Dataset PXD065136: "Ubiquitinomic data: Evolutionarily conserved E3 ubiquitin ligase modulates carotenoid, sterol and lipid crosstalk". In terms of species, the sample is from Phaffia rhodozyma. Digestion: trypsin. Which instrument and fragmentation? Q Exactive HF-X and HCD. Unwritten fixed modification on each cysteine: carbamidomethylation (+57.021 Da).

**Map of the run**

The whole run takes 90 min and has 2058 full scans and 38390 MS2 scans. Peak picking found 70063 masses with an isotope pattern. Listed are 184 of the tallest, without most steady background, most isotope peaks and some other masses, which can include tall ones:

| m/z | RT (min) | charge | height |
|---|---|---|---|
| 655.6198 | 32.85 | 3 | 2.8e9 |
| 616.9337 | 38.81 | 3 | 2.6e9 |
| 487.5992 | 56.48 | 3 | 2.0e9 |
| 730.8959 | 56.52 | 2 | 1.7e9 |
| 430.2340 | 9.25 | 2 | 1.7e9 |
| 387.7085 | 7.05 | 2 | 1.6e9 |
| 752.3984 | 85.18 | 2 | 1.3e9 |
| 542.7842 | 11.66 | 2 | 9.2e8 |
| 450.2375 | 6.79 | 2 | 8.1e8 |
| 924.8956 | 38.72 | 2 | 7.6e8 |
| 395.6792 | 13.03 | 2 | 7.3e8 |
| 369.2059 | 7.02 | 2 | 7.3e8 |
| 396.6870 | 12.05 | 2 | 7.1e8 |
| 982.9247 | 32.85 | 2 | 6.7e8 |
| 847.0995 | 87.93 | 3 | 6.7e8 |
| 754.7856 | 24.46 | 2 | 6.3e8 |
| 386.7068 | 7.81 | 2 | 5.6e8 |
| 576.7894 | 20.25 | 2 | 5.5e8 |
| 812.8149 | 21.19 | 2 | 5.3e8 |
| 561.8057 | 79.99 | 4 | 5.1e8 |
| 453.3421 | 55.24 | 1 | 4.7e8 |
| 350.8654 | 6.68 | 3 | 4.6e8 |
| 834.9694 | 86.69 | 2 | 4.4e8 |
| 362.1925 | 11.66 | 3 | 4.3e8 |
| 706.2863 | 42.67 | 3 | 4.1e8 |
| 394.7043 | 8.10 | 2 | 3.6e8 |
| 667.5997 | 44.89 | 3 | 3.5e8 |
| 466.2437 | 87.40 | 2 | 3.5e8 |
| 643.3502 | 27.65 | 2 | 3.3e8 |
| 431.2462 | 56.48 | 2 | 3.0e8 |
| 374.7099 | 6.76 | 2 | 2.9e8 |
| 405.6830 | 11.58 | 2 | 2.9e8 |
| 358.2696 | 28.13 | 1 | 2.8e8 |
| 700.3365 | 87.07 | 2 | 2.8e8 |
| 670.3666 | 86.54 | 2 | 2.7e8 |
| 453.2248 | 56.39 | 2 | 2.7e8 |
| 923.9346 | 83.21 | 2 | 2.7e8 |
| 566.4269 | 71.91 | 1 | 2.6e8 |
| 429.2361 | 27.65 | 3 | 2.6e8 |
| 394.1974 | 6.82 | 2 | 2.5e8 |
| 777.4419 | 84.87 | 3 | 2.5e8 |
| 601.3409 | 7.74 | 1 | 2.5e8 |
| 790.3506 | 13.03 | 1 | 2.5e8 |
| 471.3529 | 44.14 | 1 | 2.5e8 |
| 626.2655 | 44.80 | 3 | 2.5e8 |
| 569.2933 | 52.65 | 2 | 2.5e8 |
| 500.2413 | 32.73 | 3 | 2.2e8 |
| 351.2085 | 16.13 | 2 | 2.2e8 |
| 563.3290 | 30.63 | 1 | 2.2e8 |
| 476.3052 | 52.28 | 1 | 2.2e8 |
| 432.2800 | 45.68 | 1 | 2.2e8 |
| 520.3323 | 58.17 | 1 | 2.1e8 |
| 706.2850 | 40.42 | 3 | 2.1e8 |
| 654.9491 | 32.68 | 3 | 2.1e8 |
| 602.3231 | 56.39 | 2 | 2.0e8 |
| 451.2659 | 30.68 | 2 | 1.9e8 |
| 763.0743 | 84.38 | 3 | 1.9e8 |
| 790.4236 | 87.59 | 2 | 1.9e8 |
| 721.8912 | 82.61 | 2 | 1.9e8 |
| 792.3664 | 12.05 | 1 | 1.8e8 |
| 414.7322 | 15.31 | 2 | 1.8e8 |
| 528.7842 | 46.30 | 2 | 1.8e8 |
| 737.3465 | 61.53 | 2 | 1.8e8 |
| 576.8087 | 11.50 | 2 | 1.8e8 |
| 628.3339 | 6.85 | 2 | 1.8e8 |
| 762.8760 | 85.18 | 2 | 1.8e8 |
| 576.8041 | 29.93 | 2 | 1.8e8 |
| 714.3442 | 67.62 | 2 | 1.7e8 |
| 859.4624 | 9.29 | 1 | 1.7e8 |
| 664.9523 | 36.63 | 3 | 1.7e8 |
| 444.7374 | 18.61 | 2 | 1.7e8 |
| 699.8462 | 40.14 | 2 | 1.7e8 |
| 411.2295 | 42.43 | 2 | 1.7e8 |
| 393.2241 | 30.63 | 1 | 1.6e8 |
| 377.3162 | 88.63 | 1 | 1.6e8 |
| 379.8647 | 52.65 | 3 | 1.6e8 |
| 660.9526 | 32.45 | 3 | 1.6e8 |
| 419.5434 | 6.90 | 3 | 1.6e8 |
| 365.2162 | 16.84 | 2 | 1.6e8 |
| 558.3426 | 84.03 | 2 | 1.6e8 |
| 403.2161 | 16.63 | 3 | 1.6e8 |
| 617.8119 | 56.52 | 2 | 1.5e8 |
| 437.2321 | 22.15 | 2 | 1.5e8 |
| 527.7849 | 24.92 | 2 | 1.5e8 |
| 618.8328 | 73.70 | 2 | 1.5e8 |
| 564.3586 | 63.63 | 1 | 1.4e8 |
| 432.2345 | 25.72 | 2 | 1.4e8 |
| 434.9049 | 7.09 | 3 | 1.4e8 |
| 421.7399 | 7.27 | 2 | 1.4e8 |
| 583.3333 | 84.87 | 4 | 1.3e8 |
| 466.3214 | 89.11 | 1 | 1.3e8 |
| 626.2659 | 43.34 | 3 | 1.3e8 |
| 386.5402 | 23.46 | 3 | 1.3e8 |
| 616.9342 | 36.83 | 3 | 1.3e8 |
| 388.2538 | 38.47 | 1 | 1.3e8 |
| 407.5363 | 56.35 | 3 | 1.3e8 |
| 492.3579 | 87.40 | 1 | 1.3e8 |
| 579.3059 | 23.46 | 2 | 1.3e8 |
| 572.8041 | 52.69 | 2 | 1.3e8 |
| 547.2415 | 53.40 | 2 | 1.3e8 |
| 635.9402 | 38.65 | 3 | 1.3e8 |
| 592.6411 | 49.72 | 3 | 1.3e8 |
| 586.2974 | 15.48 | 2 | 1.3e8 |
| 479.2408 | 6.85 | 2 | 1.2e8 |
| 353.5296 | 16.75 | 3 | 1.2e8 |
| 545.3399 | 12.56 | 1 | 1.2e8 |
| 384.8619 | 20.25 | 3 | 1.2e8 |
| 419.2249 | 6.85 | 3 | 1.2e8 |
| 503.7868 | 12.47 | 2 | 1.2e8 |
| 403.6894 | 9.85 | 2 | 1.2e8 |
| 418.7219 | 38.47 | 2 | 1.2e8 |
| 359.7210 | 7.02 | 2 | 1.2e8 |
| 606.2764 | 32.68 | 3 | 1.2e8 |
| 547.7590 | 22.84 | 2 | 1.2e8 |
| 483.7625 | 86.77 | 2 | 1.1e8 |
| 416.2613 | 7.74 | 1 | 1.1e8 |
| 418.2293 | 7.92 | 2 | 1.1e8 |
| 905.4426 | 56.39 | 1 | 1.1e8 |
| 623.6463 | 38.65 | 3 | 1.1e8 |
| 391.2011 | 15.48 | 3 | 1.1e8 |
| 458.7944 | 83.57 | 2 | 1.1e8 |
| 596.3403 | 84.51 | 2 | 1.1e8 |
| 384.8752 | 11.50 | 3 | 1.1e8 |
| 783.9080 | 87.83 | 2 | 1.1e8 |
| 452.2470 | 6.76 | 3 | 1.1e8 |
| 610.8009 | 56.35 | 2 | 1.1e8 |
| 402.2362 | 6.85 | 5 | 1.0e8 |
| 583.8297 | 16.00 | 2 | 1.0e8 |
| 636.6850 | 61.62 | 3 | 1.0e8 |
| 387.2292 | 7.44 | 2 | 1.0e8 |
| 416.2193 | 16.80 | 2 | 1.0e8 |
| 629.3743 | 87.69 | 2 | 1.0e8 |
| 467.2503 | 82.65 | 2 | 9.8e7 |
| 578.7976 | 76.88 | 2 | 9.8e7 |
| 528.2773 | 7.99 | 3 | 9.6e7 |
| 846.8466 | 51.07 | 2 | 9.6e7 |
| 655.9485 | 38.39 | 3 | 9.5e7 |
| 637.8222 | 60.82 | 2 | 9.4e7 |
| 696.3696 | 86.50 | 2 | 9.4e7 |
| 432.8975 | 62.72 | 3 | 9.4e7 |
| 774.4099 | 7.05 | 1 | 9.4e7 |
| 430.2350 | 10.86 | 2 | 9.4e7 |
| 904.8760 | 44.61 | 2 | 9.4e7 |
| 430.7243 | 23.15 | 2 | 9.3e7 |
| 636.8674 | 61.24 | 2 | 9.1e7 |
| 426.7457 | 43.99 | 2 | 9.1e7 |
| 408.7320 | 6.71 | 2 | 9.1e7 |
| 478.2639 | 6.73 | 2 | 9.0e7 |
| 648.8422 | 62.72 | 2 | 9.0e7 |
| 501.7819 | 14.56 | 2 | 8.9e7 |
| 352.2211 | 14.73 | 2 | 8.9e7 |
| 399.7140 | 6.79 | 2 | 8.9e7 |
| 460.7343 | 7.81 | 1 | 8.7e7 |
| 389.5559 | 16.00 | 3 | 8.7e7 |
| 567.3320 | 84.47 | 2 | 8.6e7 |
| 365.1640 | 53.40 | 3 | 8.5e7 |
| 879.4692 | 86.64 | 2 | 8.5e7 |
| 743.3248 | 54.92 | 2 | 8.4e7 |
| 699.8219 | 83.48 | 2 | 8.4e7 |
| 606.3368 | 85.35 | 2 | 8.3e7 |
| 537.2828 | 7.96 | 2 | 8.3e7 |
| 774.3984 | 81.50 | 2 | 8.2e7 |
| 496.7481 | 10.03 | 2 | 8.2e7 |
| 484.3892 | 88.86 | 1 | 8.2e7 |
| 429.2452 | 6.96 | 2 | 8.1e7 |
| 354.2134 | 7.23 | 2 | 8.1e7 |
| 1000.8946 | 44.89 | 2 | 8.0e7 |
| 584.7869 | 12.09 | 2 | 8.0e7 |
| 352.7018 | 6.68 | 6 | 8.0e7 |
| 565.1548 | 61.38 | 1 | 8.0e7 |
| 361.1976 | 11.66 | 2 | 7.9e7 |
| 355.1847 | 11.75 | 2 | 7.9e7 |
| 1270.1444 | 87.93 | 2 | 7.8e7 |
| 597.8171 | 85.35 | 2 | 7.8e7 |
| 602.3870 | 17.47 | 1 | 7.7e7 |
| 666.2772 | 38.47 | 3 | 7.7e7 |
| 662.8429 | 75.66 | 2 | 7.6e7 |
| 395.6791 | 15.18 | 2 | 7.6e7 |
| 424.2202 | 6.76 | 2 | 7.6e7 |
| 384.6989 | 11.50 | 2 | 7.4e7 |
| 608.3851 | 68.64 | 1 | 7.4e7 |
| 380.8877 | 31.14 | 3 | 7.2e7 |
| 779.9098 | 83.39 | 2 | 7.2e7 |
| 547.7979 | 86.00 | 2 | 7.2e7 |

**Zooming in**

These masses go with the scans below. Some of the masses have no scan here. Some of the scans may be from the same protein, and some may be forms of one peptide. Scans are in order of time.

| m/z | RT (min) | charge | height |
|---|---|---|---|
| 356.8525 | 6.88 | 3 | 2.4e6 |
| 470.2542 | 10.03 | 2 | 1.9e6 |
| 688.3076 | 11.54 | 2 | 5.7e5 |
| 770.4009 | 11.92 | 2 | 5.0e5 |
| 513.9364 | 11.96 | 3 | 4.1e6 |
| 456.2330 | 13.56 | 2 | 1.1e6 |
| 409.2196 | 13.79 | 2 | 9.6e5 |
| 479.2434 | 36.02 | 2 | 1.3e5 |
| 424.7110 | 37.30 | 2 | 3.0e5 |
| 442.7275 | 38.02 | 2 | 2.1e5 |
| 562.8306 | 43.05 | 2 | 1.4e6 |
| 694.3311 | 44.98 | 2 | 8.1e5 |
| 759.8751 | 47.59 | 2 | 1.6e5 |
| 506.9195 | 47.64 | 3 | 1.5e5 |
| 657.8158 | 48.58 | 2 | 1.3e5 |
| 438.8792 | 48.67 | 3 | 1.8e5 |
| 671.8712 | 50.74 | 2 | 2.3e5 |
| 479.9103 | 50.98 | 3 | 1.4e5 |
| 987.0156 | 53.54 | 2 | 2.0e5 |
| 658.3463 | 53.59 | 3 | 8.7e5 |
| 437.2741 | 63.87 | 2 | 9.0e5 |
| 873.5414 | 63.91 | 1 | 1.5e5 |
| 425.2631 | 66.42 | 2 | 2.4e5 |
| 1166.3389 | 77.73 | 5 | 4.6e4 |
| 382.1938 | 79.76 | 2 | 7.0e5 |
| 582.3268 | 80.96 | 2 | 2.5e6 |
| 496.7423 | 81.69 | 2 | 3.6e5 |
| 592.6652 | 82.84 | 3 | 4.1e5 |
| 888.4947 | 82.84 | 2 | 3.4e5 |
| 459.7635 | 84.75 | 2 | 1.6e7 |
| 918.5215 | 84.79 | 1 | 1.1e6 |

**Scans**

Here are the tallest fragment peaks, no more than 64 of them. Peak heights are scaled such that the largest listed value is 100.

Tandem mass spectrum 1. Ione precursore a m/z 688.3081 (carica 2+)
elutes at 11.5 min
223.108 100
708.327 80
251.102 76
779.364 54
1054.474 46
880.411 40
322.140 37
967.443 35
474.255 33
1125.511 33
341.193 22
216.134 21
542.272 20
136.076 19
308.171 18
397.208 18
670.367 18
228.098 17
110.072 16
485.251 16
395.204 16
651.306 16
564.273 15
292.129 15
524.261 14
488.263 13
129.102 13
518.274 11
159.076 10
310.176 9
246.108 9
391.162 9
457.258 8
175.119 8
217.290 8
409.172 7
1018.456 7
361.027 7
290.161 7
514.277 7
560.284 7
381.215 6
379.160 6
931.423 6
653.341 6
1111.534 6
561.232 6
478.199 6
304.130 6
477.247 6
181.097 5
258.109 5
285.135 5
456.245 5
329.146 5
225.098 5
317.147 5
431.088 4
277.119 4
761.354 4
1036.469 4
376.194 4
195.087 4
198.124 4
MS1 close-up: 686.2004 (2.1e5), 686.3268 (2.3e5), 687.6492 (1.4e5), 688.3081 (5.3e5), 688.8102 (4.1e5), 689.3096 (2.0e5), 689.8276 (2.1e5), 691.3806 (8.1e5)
Assignment: SYASSTAGSSTNSR - 0.99
Fragment matches: 136.076 -> Imm-Y, 159.076 -> internal AS, 175.119 -> y1+, 223.108 -> a2+, 228.098 -> internal ASS-H2O, 246.108 -> internal ASS, 251.102 -> b2+, 304.130 -> b3-H2O+, 317.147 -> internal STAG, 322.140 -> b3+, 376.194 -> y3+, 391.162 -> b4-H2O+, 409.172 -> b4+, 564.273 -> y5+, 651.306 -> y6+, 708.327 -> y7+, 761.354 -> y8-H2O+, 779.364 -> y8+, 880.411 -> y9+, 967.443 -> y10+, 1036.469 -> y11-H2O+, 1054.474 -> y11+, 1125.511 -> y12+

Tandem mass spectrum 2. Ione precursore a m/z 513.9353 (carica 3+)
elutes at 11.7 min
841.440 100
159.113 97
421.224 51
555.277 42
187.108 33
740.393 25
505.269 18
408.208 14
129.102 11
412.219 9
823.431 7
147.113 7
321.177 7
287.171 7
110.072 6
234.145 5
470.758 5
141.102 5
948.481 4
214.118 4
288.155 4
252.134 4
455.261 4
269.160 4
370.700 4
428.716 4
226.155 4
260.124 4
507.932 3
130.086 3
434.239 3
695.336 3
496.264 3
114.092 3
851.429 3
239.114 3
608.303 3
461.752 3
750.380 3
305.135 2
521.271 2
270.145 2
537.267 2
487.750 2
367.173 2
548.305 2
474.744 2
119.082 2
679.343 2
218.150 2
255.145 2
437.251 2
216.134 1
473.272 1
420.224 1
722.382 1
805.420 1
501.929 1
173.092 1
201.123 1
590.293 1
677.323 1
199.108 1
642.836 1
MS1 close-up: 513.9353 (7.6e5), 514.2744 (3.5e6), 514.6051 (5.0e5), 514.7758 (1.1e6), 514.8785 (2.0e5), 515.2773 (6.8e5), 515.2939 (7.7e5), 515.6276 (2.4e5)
Assignment: HTQPKPTAMSTAAAK - 0.90
Fragment matches: 110.072 -> Imm-H, 129.102 -> y1-H2O+, 130.086 -> y1-NH3+, 147.113 -> y1+, 201.123 -> y2-NH3+, 218.150 -> y2+, 239.114 -> b2+, 367.173 -> b3+, 474.744 -> y10++, 487.750 -> b9-H2O++, 507.932 -> p-H2O+++, 548.305 -> y6+, 642.836 -> y13-NH3++, 679.343 -> y7+, 750.380 -> y8+, 851.429 -> y9+, 948.481 -> y10+

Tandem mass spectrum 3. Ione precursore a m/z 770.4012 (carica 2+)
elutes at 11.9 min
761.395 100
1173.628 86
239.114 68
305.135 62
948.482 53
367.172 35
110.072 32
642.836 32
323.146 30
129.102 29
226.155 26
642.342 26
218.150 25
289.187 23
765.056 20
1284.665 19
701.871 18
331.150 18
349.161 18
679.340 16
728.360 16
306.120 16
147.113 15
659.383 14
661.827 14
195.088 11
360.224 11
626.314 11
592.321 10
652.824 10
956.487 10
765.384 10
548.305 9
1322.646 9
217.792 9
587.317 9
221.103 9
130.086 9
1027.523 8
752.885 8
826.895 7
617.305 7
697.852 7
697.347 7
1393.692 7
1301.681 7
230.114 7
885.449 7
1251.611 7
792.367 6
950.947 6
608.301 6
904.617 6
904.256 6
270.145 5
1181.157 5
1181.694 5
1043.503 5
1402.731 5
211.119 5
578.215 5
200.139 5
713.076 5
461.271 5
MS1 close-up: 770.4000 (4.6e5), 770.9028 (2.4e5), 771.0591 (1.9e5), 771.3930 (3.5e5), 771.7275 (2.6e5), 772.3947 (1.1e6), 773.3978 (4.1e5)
Same neutral mass as scan 2, at another charge and at about the same time. The peaks in common include scan 2's b2+, b3+, y1+, y2+, y6+, y7+ and y10+.
Assignment: HTQPKPTAMSTAAAK - 0.99
Fragment matches: 110.072 -> Imm-H, 129.102 -> y1-H2O+, 130.086 -> y1-NH3+, 147.113 -> y1+, 200.139 -> y2-H2O+, 211.119 -> a2+, 218.150 -> y2+, 221.103 -> b2-H2O+, 226.155 -> internal PK, 230.114 -> internal TQ, 239.114 -> b2+, 270.145 -> internal PTA, 289.187 -> y3+, 349.161 -> b3-H2O+, 360.224 -> y4+, 367.172 -> b3+, 461.271 -> y5+, 548.305 -> y6+, 587.317 -> y12++, 592.321 -> b5+, 617.305 -> b12-H2O++, 626.314 -> b12++, 642.342 -> y13-H2O++, 642.836 -> y13-NH3++, 652.824 -> b13-H2O++, 661.827 -> b13++, 679.340 -> y7+, 697.347 -> b14++, 697.852 -> b14++ iso1, 701.871 -> y14++, 761.395 -> p-H2O++, 948.482 -> y10+, 1173.628 -> y12+, 1251.611 -> b12+, 1284.665 -> y13-NH3+, 1301.681 -> y13+, 1322.646 -> b13+, 1393.692 -> b14+, 1402.731 -> y14+

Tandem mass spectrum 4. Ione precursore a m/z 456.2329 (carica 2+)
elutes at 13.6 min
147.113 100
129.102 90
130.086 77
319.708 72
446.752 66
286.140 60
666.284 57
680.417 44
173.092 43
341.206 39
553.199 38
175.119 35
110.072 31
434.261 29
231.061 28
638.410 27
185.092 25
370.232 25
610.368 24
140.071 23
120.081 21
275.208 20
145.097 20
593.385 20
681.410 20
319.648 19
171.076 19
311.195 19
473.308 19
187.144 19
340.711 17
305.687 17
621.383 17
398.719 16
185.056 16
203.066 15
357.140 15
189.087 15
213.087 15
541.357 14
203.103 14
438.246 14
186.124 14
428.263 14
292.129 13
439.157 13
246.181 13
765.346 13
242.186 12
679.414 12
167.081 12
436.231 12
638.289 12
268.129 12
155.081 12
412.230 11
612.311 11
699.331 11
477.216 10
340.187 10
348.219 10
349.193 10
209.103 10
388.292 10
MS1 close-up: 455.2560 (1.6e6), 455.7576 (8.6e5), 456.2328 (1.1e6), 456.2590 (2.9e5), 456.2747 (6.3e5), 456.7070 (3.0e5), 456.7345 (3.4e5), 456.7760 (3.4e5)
Assignment: DDAHNLVK - 0.99
Fragment matches: 110.072 -> Imm-H, 129.102 -> y1-H2O+, 130.086 -> y1-NH3+, 147.113 -> y1+, 203.066 -> a2+, 231.061 -> b2+, 246.181 -> y2+, 305.687 -> y5++, 341.206 -> y6++, 398.719 -> y7++, 436.231 -> internal AHNL, 439.157 -> b4+, 473.308 -> y4+, 553.199 -> b5+, 610.368 -> y5+, 638.289 -> a6+, 666.284 -> b6+, 681.410 -> y6+, 765.346 -> b7+

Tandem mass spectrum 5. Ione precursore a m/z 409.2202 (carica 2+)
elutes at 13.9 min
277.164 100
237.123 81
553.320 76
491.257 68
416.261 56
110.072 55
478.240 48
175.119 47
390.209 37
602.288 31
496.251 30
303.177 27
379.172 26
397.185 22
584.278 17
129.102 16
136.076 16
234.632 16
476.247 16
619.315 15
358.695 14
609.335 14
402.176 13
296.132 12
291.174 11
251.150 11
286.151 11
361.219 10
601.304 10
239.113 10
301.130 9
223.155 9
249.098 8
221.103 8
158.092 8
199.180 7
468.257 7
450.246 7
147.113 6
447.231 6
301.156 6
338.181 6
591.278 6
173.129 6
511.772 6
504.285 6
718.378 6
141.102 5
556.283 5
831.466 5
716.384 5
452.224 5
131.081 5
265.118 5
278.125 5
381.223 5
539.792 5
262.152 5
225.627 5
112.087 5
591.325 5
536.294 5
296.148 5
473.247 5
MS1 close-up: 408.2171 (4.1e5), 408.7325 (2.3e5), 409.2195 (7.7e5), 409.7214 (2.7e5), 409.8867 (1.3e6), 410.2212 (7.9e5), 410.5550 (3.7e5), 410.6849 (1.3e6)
Assignment: HALAYSR - 0.95
Fragment matches: 110.072 -> Imm-H, 112.087 -> Imm-R-NH3, 136.076 -> Imm-Y, 158.092 -> y1-NH3+, 175.119 -> y1+, 262.152 -> y2+, 478.240 -> y4-H2O+, 496.251 -> y4+, 556.283 -> b5+, 591.325 -> y5-H2O+, 609.335 -> y5+
Likely co-fragmented peptide: SAHTVLQTSQR (3+, m/z 409.89): 296.132 -> b3+, 303.177 -> y2+, 390.209 -> y3+, 397.185 -> b4+, 491.257 -> y4+, 619.315 -> y5+, 831.466 -> y7+

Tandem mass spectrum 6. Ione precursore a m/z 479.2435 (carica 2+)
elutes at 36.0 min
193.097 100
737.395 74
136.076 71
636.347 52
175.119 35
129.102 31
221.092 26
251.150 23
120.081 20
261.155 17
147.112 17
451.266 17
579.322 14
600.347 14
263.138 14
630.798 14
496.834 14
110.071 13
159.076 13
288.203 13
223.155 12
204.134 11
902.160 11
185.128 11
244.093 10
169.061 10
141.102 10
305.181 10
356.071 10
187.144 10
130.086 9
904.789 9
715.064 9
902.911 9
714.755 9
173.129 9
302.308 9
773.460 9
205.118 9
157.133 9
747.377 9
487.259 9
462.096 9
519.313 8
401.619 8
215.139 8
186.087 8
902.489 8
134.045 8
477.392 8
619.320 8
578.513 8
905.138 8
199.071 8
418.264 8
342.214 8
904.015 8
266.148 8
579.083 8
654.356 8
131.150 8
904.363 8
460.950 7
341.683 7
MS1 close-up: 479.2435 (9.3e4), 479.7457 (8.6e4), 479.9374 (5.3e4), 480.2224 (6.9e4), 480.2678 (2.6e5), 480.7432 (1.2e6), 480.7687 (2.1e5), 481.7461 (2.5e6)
Assignment: GYTGQYLR - 0.99
Fragment matches: 136.076 -> Imm-Y, 159.076 -> internal TG, 175.119 -> y1+, 186.087 -> internal GQ, 193.097 -> a2+, 221.092 -> b2+, 288.203 -> y2+, 451.266 -> y3+, 579.322 -> y4+, 619.320 -> y5-NH3+, 636.347 -> y5+, 737.395 -> y6+

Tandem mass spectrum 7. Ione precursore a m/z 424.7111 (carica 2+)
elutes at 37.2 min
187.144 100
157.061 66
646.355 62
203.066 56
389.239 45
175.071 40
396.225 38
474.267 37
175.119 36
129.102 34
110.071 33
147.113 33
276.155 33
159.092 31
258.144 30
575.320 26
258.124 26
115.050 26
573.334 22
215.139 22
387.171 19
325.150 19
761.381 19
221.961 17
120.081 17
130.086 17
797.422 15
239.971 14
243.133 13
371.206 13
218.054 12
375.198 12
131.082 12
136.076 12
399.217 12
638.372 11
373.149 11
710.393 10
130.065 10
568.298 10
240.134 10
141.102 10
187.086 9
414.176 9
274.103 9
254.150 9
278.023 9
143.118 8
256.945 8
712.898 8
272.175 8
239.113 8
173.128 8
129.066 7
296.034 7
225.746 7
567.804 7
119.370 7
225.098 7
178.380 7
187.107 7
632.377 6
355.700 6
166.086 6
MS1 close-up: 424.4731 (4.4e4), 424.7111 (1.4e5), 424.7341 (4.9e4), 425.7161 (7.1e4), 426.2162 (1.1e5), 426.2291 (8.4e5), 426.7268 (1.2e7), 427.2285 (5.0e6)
Assignment: SDAWLEK - 0.99
Fragment matches: 129.102 -> y1-H2O+, 130.086 -> y1-NH3+, 147.113 -> y1+, 159.092 -> Imm-W, 175.071 -> a2+, 203.066 -> b2+, 258.144 -> y2-H2O+, 274.103 -> b3+, 276.155 -> y2+, 371.206 -> internal AWL, 373.149 -> internal DAW, 389.239 -> y3+, 575.320 -> y4+, 646.355 -> y5+, 761.381 -> y6+

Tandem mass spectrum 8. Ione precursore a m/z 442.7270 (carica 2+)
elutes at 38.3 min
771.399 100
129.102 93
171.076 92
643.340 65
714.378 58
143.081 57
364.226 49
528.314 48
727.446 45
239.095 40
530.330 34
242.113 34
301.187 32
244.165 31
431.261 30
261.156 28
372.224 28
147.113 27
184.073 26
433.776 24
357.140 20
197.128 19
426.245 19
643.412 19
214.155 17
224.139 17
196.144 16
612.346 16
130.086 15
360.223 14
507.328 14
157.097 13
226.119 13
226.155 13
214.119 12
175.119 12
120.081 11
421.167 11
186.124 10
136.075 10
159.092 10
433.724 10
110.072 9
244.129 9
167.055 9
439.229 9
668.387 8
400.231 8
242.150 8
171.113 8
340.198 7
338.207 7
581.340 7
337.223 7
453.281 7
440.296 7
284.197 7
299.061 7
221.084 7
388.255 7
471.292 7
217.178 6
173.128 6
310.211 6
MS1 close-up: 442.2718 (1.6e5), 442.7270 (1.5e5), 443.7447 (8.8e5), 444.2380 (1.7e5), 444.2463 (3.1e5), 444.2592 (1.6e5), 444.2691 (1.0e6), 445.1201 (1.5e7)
Assignment: unknown

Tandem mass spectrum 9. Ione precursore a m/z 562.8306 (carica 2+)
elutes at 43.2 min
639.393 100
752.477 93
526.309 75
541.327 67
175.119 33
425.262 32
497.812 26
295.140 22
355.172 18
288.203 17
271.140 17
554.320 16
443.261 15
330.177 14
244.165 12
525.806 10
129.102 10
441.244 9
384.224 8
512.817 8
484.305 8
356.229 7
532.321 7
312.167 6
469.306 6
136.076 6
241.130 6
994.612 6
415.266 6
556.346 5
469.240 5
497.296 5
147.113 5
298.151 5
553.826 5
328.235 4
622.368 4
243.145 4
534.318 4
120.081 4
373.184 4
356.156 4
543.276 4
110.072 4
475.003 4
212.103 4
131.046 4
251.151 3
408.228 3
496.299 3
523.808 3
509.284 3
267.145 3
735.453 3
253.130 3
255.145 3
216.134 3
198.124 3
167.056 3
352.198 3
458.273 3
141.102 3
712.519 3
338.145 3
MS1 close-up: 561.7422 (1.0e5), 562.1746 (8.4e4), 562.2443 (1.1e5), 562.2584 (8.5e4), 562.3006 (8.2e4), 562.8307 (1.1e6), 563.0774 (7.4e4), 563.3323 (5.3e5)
Assignment: DTRITHLLR - 0.40 or another sequence or form - 0.60
Fragment matches: 110.072 -> Imm-H, 175.119 -> y1+, 288.203 -> y2+, 352.198 -> internal ITH, 355.172 -> b3-H2O+, 356.156 -> b3-NH3+, 373.184 -> b3+, 469.240 -> b4-NH3+, 553.826 -> p-H2O++, 554.320 -> p-NH3++, 622.368 -> y5-NH3+, 639.393 -> y5+, 735.453 -> y6-NH3+, 752.477 -> y6+

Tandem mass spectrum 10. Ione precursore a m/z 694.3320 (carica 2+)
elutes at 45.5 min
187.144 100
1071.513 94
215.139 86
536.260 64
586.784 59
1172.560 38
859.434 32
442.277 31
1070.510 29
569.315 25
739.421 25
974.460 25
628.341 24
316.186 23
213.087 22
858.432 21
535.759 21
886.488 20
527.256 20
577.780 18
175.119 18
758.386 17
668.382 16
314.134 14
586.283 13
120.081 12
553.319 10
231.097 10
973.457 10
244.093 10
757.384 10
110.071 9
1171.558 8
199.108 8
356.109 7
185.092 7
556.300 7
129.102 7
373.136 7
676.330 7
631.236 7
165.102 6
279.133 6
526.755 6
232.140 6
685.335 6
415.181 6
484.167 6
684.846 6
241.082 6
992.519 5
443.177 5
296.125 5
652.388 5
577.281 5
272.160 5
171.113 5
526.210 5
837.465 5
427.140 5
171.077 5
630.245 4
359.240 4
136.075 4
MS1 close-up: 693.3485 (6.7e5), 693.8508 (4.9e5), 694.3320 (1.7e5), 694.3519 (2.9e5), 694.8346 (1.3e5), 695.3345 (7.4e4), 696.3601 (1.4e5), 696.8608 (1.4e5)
Assignment: EEDQFAVGSHLR - 0.90
Fragment matches: 110.071 -> Imm-H, 120.081 -> Imm-F, 175.119 -> y1+, 231.097 -> a2+, 241.082 -> b2-H2O+, 356.109 -> b3-H2O+, 484.167 -> b4-H2O+, 569.315 -> y5+, 631.236 -> b5-H2O+, 668.382 -> y6+, 739.421 -> y7+, 886.488 -> y8+

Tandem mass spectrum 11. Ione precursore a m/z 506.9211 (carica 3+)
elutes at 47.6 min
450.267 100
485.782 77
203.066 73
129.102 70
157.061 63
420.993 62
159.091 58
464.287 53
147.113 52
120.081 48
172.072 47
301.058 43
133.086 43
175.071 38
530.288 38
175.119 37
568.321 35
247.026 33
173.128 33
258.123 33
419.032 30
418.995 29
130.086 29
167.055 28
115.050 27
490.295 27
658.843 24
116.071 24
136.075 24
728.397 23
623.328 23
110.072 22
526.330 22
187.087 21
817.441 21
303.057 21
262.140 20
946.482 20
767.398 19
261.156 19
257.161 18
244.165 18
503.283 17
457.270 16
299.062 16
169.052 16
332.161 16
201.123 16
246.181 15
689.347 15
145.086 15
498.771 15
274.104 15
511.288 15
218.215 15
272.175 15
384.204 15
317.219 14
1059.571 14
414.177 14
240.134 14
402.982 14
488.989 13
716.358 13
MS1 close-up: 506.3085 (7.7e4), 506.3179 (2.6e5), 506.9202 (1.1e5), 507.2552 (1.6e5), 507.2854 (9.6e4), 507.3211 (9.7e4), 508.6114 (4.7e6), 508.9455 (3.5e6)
Against scan 7, this peptide measures about 670.33 Da heavier. Recurring here: that scan's b2+, b3+ and y1+. Moved by the same mass: scan 7's y2+ to 946.482 (y8+ here), y3+ to 1059.571 (y9+ here).
Assignment: SDAWLEKNEEAVK - 0.99
Fragment matches: 129.102 -> y1-H2O+, 130.086 -> y1-NH3+, 147.113 -> y1+, 159.091 -> Imm-W, 175.071 -> a2+, 203.066 -> b2+, 246.181 -> y2+, 274.104 -> b3+, 317.219 -> y3+, 530.288 -> y9++, 623.328 -> y10++, 658.843 -> y11++, 689.347 -> y6+, 716.358 -> y12++, 817.441 -> y7+, 946.482 -> y8+, 1059.571 -> y9+

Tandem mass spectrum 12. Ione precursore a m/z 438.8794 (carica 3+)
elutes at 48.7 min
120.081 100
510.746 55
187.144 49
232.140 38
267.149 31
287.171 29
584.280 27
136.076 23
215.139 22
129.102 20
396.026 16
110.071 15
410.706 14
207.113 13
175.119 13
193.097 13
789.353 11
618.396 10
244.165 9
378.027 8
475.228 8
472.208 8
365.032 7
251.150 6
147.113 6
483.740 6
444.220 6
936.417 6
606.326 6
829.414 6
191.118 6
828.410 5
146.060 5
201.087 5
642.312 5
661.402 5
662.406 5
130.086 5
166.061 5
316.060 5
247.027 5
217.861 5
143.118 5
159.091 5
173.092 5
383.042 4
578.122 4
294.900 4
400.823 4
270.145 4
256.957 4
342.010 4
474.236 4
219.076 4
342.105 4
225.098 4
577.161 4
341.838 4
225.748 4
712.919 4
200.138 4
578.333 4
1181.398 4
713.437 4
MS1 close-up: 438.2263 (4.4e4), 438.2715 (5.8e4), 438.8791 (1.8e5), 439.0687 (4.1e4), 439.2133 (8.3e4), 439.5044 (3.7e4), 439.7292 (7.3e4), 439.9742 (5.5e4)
Assignment: FFAEGYRPDGR - 0.99
Fragment matches: 120.081 -> Imm-F, 136.076 -> Imm-Y, 173.092 -> internal AE-CO, 175.119 -> y1+, 201.087 -> internal AE, 232.140 -> y2+, 267.149 -> a2+, 410.706 -> y7++, 444.220 -> y4+, 475.228 -> y8++, 510.746 -> y9++, 584.280 -> y10++

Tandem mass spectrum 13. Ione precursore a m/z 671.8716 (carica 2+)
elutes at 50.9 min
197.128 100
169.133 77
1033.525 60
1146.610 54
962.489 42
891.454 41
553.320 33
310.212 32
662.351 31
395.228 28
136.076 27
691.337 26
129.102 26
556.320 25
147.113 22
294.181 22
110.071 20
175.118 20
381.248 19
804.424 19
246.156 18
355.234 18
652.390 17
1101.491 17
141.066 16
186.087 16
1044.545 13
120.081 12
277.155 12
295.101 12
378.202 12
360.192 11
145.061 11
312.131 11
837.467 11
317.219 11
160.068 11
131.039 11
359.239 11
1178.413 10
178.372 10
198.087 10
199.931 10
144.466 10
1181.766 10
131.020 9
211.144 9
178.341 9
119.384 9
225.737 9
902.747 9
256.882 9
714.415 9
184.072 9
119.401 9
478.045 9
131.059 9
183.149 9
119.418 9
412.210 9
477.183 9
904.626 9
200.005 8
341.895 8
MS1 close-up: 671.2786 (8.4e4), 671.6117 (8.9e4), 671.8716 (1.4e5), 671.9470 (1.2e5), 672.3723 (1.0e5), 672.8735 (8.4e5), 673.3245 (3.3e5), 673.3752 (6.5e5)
Assignment: PVIAASITTNEAR - 0.99
Fragment matches: 169.133 -> a2+, 175.118 -> y1+, 197.128 -> b2+, 246.156 -> y2+, 310.212 -> b3+, 355.234 -> internal VIAA, 381.248 -> b4+, 691.337 -> y6+, 804.424 -> y7+, 891.454 -> y8+, 962.489 -> y9+, 1033.525 -> y10+, 1146.610 -> y11+

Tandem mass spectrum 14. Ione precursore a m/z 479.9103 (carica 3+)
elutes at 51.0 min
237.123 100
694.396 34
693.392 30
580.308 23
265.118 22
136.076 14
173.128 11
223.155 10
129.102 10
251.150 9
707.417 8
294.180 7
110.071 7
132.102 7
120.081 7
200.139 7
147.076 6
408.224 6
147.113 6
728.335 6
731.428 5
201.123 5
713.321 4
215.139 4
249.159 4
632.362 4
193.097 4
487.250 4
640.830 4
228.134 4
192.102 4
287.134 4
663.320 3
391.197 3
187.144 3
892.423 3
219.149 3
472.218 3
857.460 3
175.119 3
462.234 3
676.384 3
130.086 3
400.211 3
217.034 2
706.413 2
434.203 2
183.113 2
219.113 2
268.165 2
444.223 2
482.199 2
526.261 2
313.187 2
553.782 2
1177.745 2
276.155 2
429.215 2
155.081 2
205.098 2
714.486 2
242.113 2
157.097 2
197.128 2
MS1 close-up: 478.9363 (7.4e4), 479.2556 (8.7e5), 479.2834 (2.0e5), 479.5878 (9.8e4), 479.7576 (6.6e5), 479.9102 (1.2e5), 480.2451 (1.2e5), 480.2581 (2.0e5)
Assignment: LSMTLTQHYTSR - 0.90
Fragment matches: 110.071 -> Imm-H, 136.076 -> Imm-Y, 173.128 -> a2+, 175.119 -> y1+, 183.113 -> b2-H2O+, 201.123 -> b2+, 526.261 -> y4+, 553.782 -> y9++, 663.320 -> y5+, 892.423 -> y7+

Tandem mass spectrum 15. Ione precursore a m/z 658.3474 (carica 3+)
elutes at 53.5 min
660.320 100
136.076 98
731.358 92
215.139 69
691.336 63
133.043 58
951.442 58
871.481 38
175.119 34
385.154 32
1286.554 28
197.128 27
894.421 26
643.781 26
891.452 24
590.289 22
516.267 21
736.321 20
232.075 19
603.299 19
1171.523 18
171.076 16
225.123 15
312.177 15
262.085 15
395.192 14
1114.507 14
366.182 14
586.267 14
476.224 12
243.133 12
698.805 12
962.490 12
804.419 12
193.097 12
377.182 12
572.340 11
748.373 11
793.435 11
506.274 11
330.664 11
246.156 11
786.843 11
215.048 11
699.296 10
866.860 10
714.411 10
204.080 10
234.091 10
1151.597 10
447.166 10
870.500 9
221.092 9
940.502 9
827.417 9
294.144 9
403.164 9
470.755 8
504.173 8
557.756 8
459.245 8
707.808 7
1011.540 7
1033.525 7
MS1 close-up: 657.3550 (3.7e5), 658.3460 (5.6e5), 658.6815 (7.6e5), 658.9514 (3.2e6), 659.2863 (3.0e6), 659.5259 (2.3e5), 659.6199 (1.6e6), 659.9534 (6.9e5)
Relative to scan 13, this peptide measures about 630.29 Da heavier. Recurring here: that scan's y1+, y2+, y6+, y7+, y8+, y9+ and y10+. Shifted by that mass: that scan's b2+ to 827.417 (b8+ here), b3+ to 940.502 (b9+ here), b4+ to 1011.540 (b10+ here).
Assignment: ACGVSRPVIAASITTNEAR - 0.99
Fragment matches: 133.043 -> Imm-C(cam), 175.119 -> y1+, 204.080 -> a2+, 232.075 -> b2+, 246.156 -> y2+, 470.755 -> b9++, 506.274 -> b10++, 590.289 -> y5+, 691.336 -> y6+, 793.435 -> y15++, 804.419 -> y7+, 827.417 -> b8+, 871.481 -> y17++, 891.452 -> y8+, 940.502 -> b9+, 962.490 -> y9+, 1011.540 -> b10+, 1033.525 -> y10+, 1151.597 -> b12-H2O+

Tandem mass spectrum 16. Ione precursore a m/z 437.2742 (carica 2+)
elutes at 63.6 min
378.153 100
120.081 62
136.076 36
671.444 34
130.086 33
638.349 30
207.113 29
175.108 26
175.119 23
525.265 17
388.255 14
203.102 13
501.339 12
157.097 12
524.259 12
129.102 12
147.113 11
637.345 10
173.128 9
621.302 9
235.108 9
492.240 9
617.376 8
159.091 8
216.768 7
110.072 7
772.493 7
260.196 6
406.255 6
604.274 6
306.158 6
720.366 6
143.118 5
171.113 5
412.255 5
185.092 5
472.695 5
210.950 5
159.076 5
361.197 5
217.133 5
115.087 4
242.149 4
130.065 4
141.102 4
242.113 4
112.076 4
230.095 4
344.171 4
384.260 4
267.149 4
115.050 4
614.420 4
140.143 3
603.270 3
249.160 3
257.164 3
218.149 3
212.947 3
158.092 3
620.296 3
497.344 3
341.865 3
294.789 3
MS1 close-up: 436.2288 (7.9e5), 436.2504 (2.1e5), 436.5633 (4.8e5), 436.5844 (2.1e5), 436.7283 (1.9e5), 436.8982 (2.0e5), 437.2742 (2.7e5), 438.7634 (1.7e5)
Assignment: TTGLLGALK - 0.99
Fragment matches: 129.102 -> y1-H2O+, 130.086 -> y1-NH3+, 147.113 -> y1+, 175.108 -> a2+, 185.092 -> b2-H2O+, 203.102 -> b2+, 242.113 -> b3-H2O+, 242.149 -> internal LGA, 260.196 -> y2+, 388.255 -> y4+, 501.339 -> y5+, 614.420 -> y6+, 671.444 -> y7+, 772.493 -> y8+

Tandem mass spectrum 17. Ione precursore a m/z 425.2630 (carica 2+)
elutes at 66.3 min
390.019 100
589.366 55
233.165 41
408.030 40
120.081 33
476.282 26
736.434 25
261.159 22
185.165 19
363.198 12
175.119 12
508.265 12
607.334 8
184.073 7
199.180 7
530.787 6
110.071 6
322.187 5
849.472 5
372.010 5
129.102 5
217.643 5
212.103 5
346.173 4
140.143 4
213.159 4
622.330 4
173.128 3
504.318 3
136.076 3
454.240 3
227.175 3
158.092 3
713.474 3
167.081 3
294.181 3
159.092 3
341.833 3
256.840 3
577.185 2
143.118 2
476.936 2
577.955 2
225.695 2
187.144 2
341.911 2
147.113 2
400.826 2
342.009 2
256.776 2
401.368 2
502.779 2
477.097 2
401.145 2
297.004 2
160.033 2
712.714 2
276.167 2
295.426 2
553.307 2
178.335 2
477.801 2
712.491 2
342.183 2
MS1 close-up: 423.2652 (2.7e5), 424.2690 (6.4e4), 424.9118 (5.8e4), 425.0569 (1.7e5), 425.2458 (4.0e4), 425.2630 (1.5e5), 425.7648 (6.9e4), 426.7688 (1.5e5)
Assignment: IFILSTR - 0.55 or IFLLSTR - 0.35 or LFLLSTR - 0.05
Leucine and isoleucine cannot be told apart here.
Fragment matches (best match): 120.081 -> Imm-F, 158.092 -> y1-NH3+, 175.119 -> y1+, 199.180 -> internal IL-CO, 227.175 -> internal IL, 233.165 -> a2+, 261.159 -> b2+, 276.167 -> y2+, 346.173 -> y3-NH3+, 363.198 -> y3+, 476.282 -> y4+, 589.366 -> y5+, 736.434 -> y6+

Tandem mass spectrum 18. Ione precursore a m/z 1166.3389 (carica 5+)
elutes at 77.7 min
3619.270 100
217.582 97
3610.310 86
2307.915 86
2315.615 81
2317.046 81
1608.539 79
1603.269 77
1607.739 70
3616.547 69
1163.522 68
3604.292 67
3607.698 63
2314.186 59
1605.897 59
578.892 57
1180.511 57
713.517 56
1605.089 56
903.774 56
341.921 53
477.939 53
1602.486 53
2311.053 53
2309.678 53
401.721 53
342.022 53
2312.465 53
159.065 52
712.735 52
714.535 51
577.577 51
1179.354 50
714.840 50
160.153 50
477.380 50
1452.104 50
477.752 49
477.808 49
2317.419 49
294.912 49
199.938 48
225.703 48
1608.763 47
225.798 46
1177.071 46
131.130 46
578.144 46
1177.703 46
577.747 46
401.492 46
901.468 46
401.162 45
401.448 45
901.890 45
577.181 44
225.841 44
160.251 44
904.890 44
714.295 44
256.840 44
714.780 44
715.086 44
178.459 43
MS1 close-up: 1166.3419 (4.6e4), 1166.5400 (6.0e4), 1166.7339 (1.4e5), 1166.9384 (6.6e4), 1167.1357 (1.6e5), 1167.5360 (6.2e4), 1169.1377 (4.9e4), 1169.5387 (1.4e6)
Assignment: unknown

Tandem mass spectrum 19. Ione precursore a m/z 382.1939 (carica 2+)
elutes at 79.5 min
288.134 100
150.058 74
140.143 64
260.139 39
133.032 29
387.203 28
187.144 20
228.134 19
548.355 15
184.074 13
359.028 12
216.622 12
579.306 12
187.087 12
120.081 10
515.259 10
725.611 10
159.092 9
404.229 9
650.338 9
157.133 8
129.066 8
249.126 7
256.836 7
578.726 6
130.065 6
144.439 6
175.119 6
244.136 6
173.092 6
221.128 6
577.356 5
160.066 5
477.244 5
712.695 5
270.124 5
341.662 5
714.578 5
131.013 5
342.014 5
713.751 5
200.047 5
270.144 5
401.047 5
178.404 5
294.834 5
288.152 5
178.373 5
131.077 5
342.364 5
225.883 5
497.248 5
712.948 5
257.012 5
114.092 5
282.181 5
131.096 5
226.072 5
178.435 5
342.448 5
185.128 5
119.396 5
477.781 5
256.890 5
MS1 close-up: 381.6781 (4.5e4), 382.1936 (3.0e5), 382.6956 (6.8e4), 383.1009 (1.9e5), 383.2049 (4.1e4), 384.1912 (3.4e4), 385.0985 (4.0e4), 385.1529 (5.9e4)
Assignment: no confident match

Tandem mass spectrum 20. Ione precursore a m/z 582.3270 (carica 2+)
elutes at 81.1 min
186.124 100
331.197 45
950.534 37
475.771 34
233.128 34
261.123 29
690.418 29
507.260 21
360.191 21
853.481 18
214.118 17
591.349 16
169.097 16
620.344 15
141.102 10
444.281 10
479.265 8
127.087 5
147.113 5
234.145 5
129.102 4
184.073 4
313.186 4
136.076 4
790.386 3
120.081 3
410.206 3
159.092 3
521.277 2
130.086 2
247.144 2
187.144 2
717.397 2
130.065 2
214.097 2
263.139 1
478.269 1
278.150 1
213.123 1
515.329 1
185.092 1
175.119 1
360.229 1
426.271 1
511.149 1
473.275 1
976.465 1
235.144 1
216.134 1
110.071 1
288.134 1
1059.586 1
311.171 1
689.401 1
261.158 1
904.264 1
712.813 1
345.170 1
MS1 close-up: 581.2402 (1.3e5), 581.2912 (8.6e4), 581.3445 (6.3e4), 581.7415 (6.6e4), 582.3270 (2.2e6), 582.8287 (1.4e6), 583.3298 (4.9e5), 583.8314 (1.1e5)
Assignment: NVPYVFLPSK - 0.99
Fragment matches: 120.081 -> Imm-F, 129.102 -> y1-H2O+, 130.086 -> y1-NH3+, 136.076 -> Imm-Y, 147.113 -> y1+, 185.092 -> internal PS, 186.124 -> a2+, 214.118 -> b2+, 216.134 -> y2-H2O+, 233.128 -> internal PY-CO, 234.145 -> y2+, 235.144 -> internal YV-CO, 247.144 -> internal VF, 261.123 -> internal PY, 261.158 -> internal FL, 263.139 -> internal YV, 311.171 -> b3+, 313.186 -> y3-H2O+, 331.197 -> y3+, 360.191 -> internal VPY, 360.229 -> internal VFL, 410.206 -> internal YVF, 426.271 -> y4-H2O+, 444.281 -> y4+, 475.771 -> y8++, 507.260 -> internal PYVF, 591.349 -> y5+, 620.344 -> internal PYVFL, 690.418 -> y6+, 717.397 -> internal PYVFLP, 853.481 -> y7+, 950.534 -> y8+

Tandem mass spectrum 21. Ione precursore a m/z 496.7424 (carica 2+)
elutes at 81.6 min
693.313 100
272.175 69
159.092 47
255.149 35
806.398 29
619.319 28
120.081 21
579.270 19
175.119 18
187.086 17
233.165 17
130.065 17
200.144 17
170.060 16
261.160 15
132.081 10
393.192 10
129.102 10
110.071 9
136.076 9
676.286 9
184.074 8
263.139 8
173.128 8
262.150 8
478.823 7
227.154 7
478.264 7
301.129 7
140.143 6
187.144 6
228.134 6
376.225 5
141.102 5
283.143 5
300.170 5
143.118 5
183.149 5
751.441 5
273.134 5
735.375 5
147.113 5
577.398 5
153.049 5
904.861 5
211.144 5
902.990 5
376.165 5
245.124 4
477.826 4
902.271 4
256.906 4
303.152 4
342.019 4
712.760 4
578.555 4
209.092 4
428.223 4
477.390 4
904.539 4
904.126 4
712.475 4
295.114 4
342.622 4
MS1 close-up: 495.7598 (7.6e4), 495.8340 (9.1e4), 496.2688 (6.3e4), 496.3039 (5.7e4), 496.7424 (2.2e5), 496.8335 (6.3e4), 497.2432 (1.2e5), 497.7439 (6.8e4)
Assignment: WINWMSR - 0.99
Fragment matches: 159.092 -> Imm-W, 175.119 -> y1+, 228.134 -> internal IN, 245.124 -> y2-NH3+, 262.150 -> y2+, 272.175 -> a2+, 273.134 -> internal NW-CO, 300.170 -> b2+, 301.129 -> internal NW, 376.165 -> y3-NH3+, 393.192 -> y3+, 579.270 -> y4+, 676.286 -> y5-NH3+, 693.313 -> y5+, 806.398 -> y6+

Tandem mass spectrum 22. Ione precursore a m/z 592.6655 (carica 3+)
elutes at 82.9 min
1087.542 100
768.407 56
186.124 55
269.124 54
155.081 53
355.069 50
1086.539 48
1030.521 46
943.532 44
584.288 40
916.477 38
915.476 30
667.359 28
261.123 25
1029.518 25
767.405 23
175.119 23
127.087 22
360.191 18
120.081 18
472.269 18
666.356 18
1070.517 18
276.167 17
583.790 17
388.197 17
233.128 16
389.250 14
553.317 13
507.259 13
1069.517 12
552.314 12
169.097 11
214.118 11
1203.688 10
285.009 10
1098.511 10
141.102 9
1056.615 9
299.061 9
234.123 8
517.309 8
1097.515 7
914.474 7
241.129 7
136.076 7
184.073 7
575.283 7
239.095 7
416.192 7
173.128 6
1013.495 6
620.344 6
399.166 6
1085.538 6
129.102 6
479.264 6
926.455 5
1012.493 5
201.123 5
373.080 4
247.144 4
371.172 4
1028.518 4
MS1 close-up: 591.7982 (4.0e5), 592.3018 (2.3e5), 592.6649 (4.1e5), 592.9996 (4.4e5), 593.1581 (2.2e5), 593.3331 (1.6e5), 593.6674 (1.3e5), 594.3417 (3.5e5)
Relative to scan 20, this peptide measures about 612.34 Da heavier. Shared peaks include that scan's b2+. Moved by the same mass: that scan's y3+ to 943.532 (y8+ here), y4+ to 1056.615 (y9+ here), y5+ to 1203.688 (y10+ here).
Assignment: NVPYVFLPSK[GG]TALGR - 0.90
Fragment matches: 120.081 -> Imm-F, 136.076 -> Imm-Y, 175.119 -> y1+, 186.124 -> a2+, 214.118 -> b2+, 472.269 -> y8++, 517.309 -> y5+, 943.532 -> y8+, 1056.615 -> y9+, 1203.688 -> y10+

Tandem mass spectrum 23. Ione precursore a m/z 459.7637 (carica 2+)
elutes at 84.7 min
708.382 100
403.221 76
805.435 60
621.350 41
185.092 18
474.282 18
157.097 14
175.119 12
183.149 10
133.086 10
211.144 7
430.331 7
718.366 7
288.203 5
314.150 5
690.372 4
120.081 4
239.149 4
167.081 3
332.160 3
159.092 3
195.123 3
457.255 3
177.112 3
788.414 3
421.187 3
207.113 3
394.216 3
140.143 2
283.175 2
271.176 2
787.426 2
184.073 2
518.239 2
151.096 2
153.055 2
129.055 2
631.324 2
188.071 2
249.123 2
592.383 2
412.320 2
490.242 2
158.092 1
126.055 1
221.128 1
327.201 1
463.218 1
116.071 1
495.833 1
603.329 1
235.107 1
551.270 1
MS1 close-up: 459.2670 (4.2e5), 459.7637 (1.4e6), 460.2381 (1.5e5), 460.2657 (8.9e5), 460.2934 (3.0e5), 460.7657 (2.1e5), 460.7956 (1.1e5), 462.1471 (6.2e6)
Assignment: IPSFWLR - 0.99
Fragment matches: 120.081 -> Imm-F, 157.097 -> internal PS-CO, 158.092 -> y1-NH3+, 159.092 -> Imm-W, 167.081 -> internal PS-H2O, 175.119 -> y1+, 183.149 -> a2+, 185.092 -> internal PS, 207.113 -> internal SF-CO, 211.144 -> b2+, 235.107 -> internal SF, 271.176 -> y2-NH3+, 288.203 -> y2+, 314.150 -> internal PSF-H2O, 332.160 -> internal PSF, 394.216 -> y6-H2O++, 403.221 -> y6++, 421.187 -> internal SFW, 457.255 -> y3-NH3+, 474.282 -> y3+, 518.239 -> internal PSFW, 603.329 -> a5+, 621.350 -> y4+, 631.324 -> b5+, 690.372 -> y5-H2O+, 708.382 -> y5+, 787.426 -> y6-H2O+, 788.414 -> y6-NH3+, 805.435 -> y6+

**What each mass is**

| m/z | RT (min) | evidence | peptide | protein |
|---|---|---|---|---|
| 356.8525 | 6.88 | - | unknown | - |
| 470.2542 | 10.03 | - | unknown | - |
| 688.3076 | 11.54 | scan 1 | SYASSTAGSSTNSR | dolichyl-P-Glc:Man9GlcNAc2-PP-dolichol alpha-1,3-glucosyltransferase (A0A0F7SGK7) |
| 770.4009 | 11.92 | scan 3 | HTQPKPTAMSTAAAK | DNA replication factor/protein phosphatase inhibitor SET/SPR-2 (A0A0F7SWA8) |
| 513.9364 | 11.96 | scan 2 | HTQPKPTAMSTAAAK | DNA replication factor/protein phosphatase inhibitor SET/SPR-2 (A0A0F7SWA8) |
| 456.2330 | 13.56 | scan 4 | DDAHNLVK | DNA replication factor/protein phosphatase inhibitor SET/SPR-2 (A0A0F7SWA8) |
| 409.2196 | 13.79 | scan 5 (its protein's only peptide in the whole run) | HALAYSR | DNA polymerase (A0A0F7SFU3) (rests on one peptide) |
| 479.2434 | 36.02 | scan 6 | GYTGQYLR | Snf2-family atp dependent chromatin remodeling factor snf21 (A0A0F7SHL0) |
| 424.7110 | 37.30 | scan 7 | SDAWLEK | DNA replication factor/protein phosphatase inhibitor SET/SPR-2 (A0A0F7SWA8) |
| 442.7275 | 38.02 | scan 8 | unknown | - |
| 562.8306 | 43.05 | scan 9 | DTRITHLLR (only a guess) | Snf2-family atp dependent chromatin remodeling factor snf21 (A0A0F7SHL0), if the peptide is right |
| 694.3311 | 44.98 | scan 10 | EEDQFAVGSHLR | DNA replication factor/protein phosphatase inhibitor SET/SPR-2 (A0A0F7SWA8) |
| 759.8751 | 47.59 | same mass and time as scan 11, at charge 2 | SDAWLEKNEEAVK | DNA replication factor/protein phosphatase inhibitor SET/SPR-2 (A0A0F7SWA8) |
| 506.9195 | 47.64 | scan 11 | SDAWLEKNEEAVK | DNA replication factor/protein phosphatase inhibitor SET/SPR-2 (A0A0F7SWA8) |
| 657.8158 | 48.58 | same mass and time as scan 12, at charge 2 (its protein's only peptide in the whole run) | FFAEGYRPDGR | Ribosomal RNA-processing protein 43 (A0A0F7SKW7) (rests on one peptide) |
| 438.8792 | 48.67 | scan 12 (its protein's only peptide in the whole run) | FFAEGYRPDGR | Ribosomal RNA-processing protein 43 (A0A0F7SKW7) (rests on one peptide) |
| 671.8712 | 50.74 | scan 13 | PVIAASITTNEAR | 13 kDa ribonucleoprotein-associated protein (A0A0F7SN99) |
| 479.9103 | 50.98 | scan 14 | LSMTLTQHYTSR | Snf2-family atp dependent chromatin remodeling factor snf21 (A0A0F7SHL0) |
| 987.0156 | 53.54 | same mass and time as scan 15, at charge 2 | ACGVSRPVIAASITTNEAR | 13 kDa ribonucleoprotein-associated protein (A0A0F7SN99) |
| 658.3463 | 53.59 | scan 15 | ACGVSRPVIAASITTNEAR | 13 kDa ribonucleoprotein-associated protein (A0A0F7SN99) |
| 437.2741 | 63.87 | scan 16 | TTGLLGALK | Snf2-family atp dependent chromatin remodeling factor snf21 (A0A0F7SHL0) |
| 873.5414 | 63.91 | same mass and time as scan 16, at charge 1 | TTGLLGALK | Snf2-family atp dependent chromatin remodeling factor snf21 (A0A0F7SHL0) |
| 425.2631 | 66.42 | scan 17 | IFILSTR (I or L uncertain) | Snf2-family atp dependent chromatin remodeling factor snf21 (A0A0F7SHL0) |
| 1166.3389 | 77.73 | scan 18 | unknown | - |
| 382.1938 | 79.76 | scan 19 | unknown | - |
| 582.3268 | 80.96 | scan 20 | NVPYVFLPSK | 13 kDa ribonucleoprotein-associated protein (A0A0F7SN99) |
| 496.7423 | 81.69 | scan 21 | WINWMSR | dolichyl-P-Glc:Man9GlcNAc2-PP-dolichol alpha-1,3-glucosyltransferase (A0A0F7SGK7) |
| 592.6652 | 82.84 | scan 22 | NVPYVFLPSK[GG]TALGR | 13 kDa ribonucleoprotein-associated protein (A0A0F7SN99) |
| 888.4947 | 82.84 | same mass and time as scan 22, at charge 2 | NVPYVFLPSK[GG]TALGR | 13 kDa ribonucleoprotein-associated protein (A0A0F7SN99) |
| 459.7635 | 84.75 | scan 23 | IPSFWLR | DNA replication factor/protein phosphatase inhibitor SET/SPR-2 (A0A0F7SWA8) |
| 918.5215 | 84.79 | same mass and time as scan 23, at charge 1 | IPSFWLR | DNA replication factor/protein phosphatase inhibitor SET/SPR-2 (A0A0F7SWA8) |

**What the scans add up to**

- Scans 1 and 21: 2 peptides of dolichyl-P-Glc:Man9GlcNAc2-PP-dolichol alpha-1,3-glucosyltransferase (A0A0F7SGK7, Phaffia rhodozyma). These scans cover residues 54-67 and 82-88 of its 1343 residues.
- Scans 2, 3, 4, 7, 10, 11 and 23: 6 peptides of DNA replication factor/protein phosphatase inhibitor SET/SPR-2 (A0A0F7SWA8, Phaffia rhodozyma). These scans cover residues 12-26, 35-47, 82-88, 177-184 and 209-220 of its 270 residues.
- Scans 6, 14, 16 and 17: 4 peptides of Snf2-family atp dependent chromatin remodeling factor snf21 (A0A0F7SHL0, Phaffia rhodozyma). These scans cover residues 886-897, 1108-1115, 1141-1147 and 1459-1467 of its 1666 residues. Scan 9 may belong here too.
- Scans 13, 15, 20 and 22: 4 peptides of 13 kDa ribonucleoprotein-associated protein (A0A0F7SN99, Phaffia rhodozyma). These scans cover residues 78-111 of its 129 residues.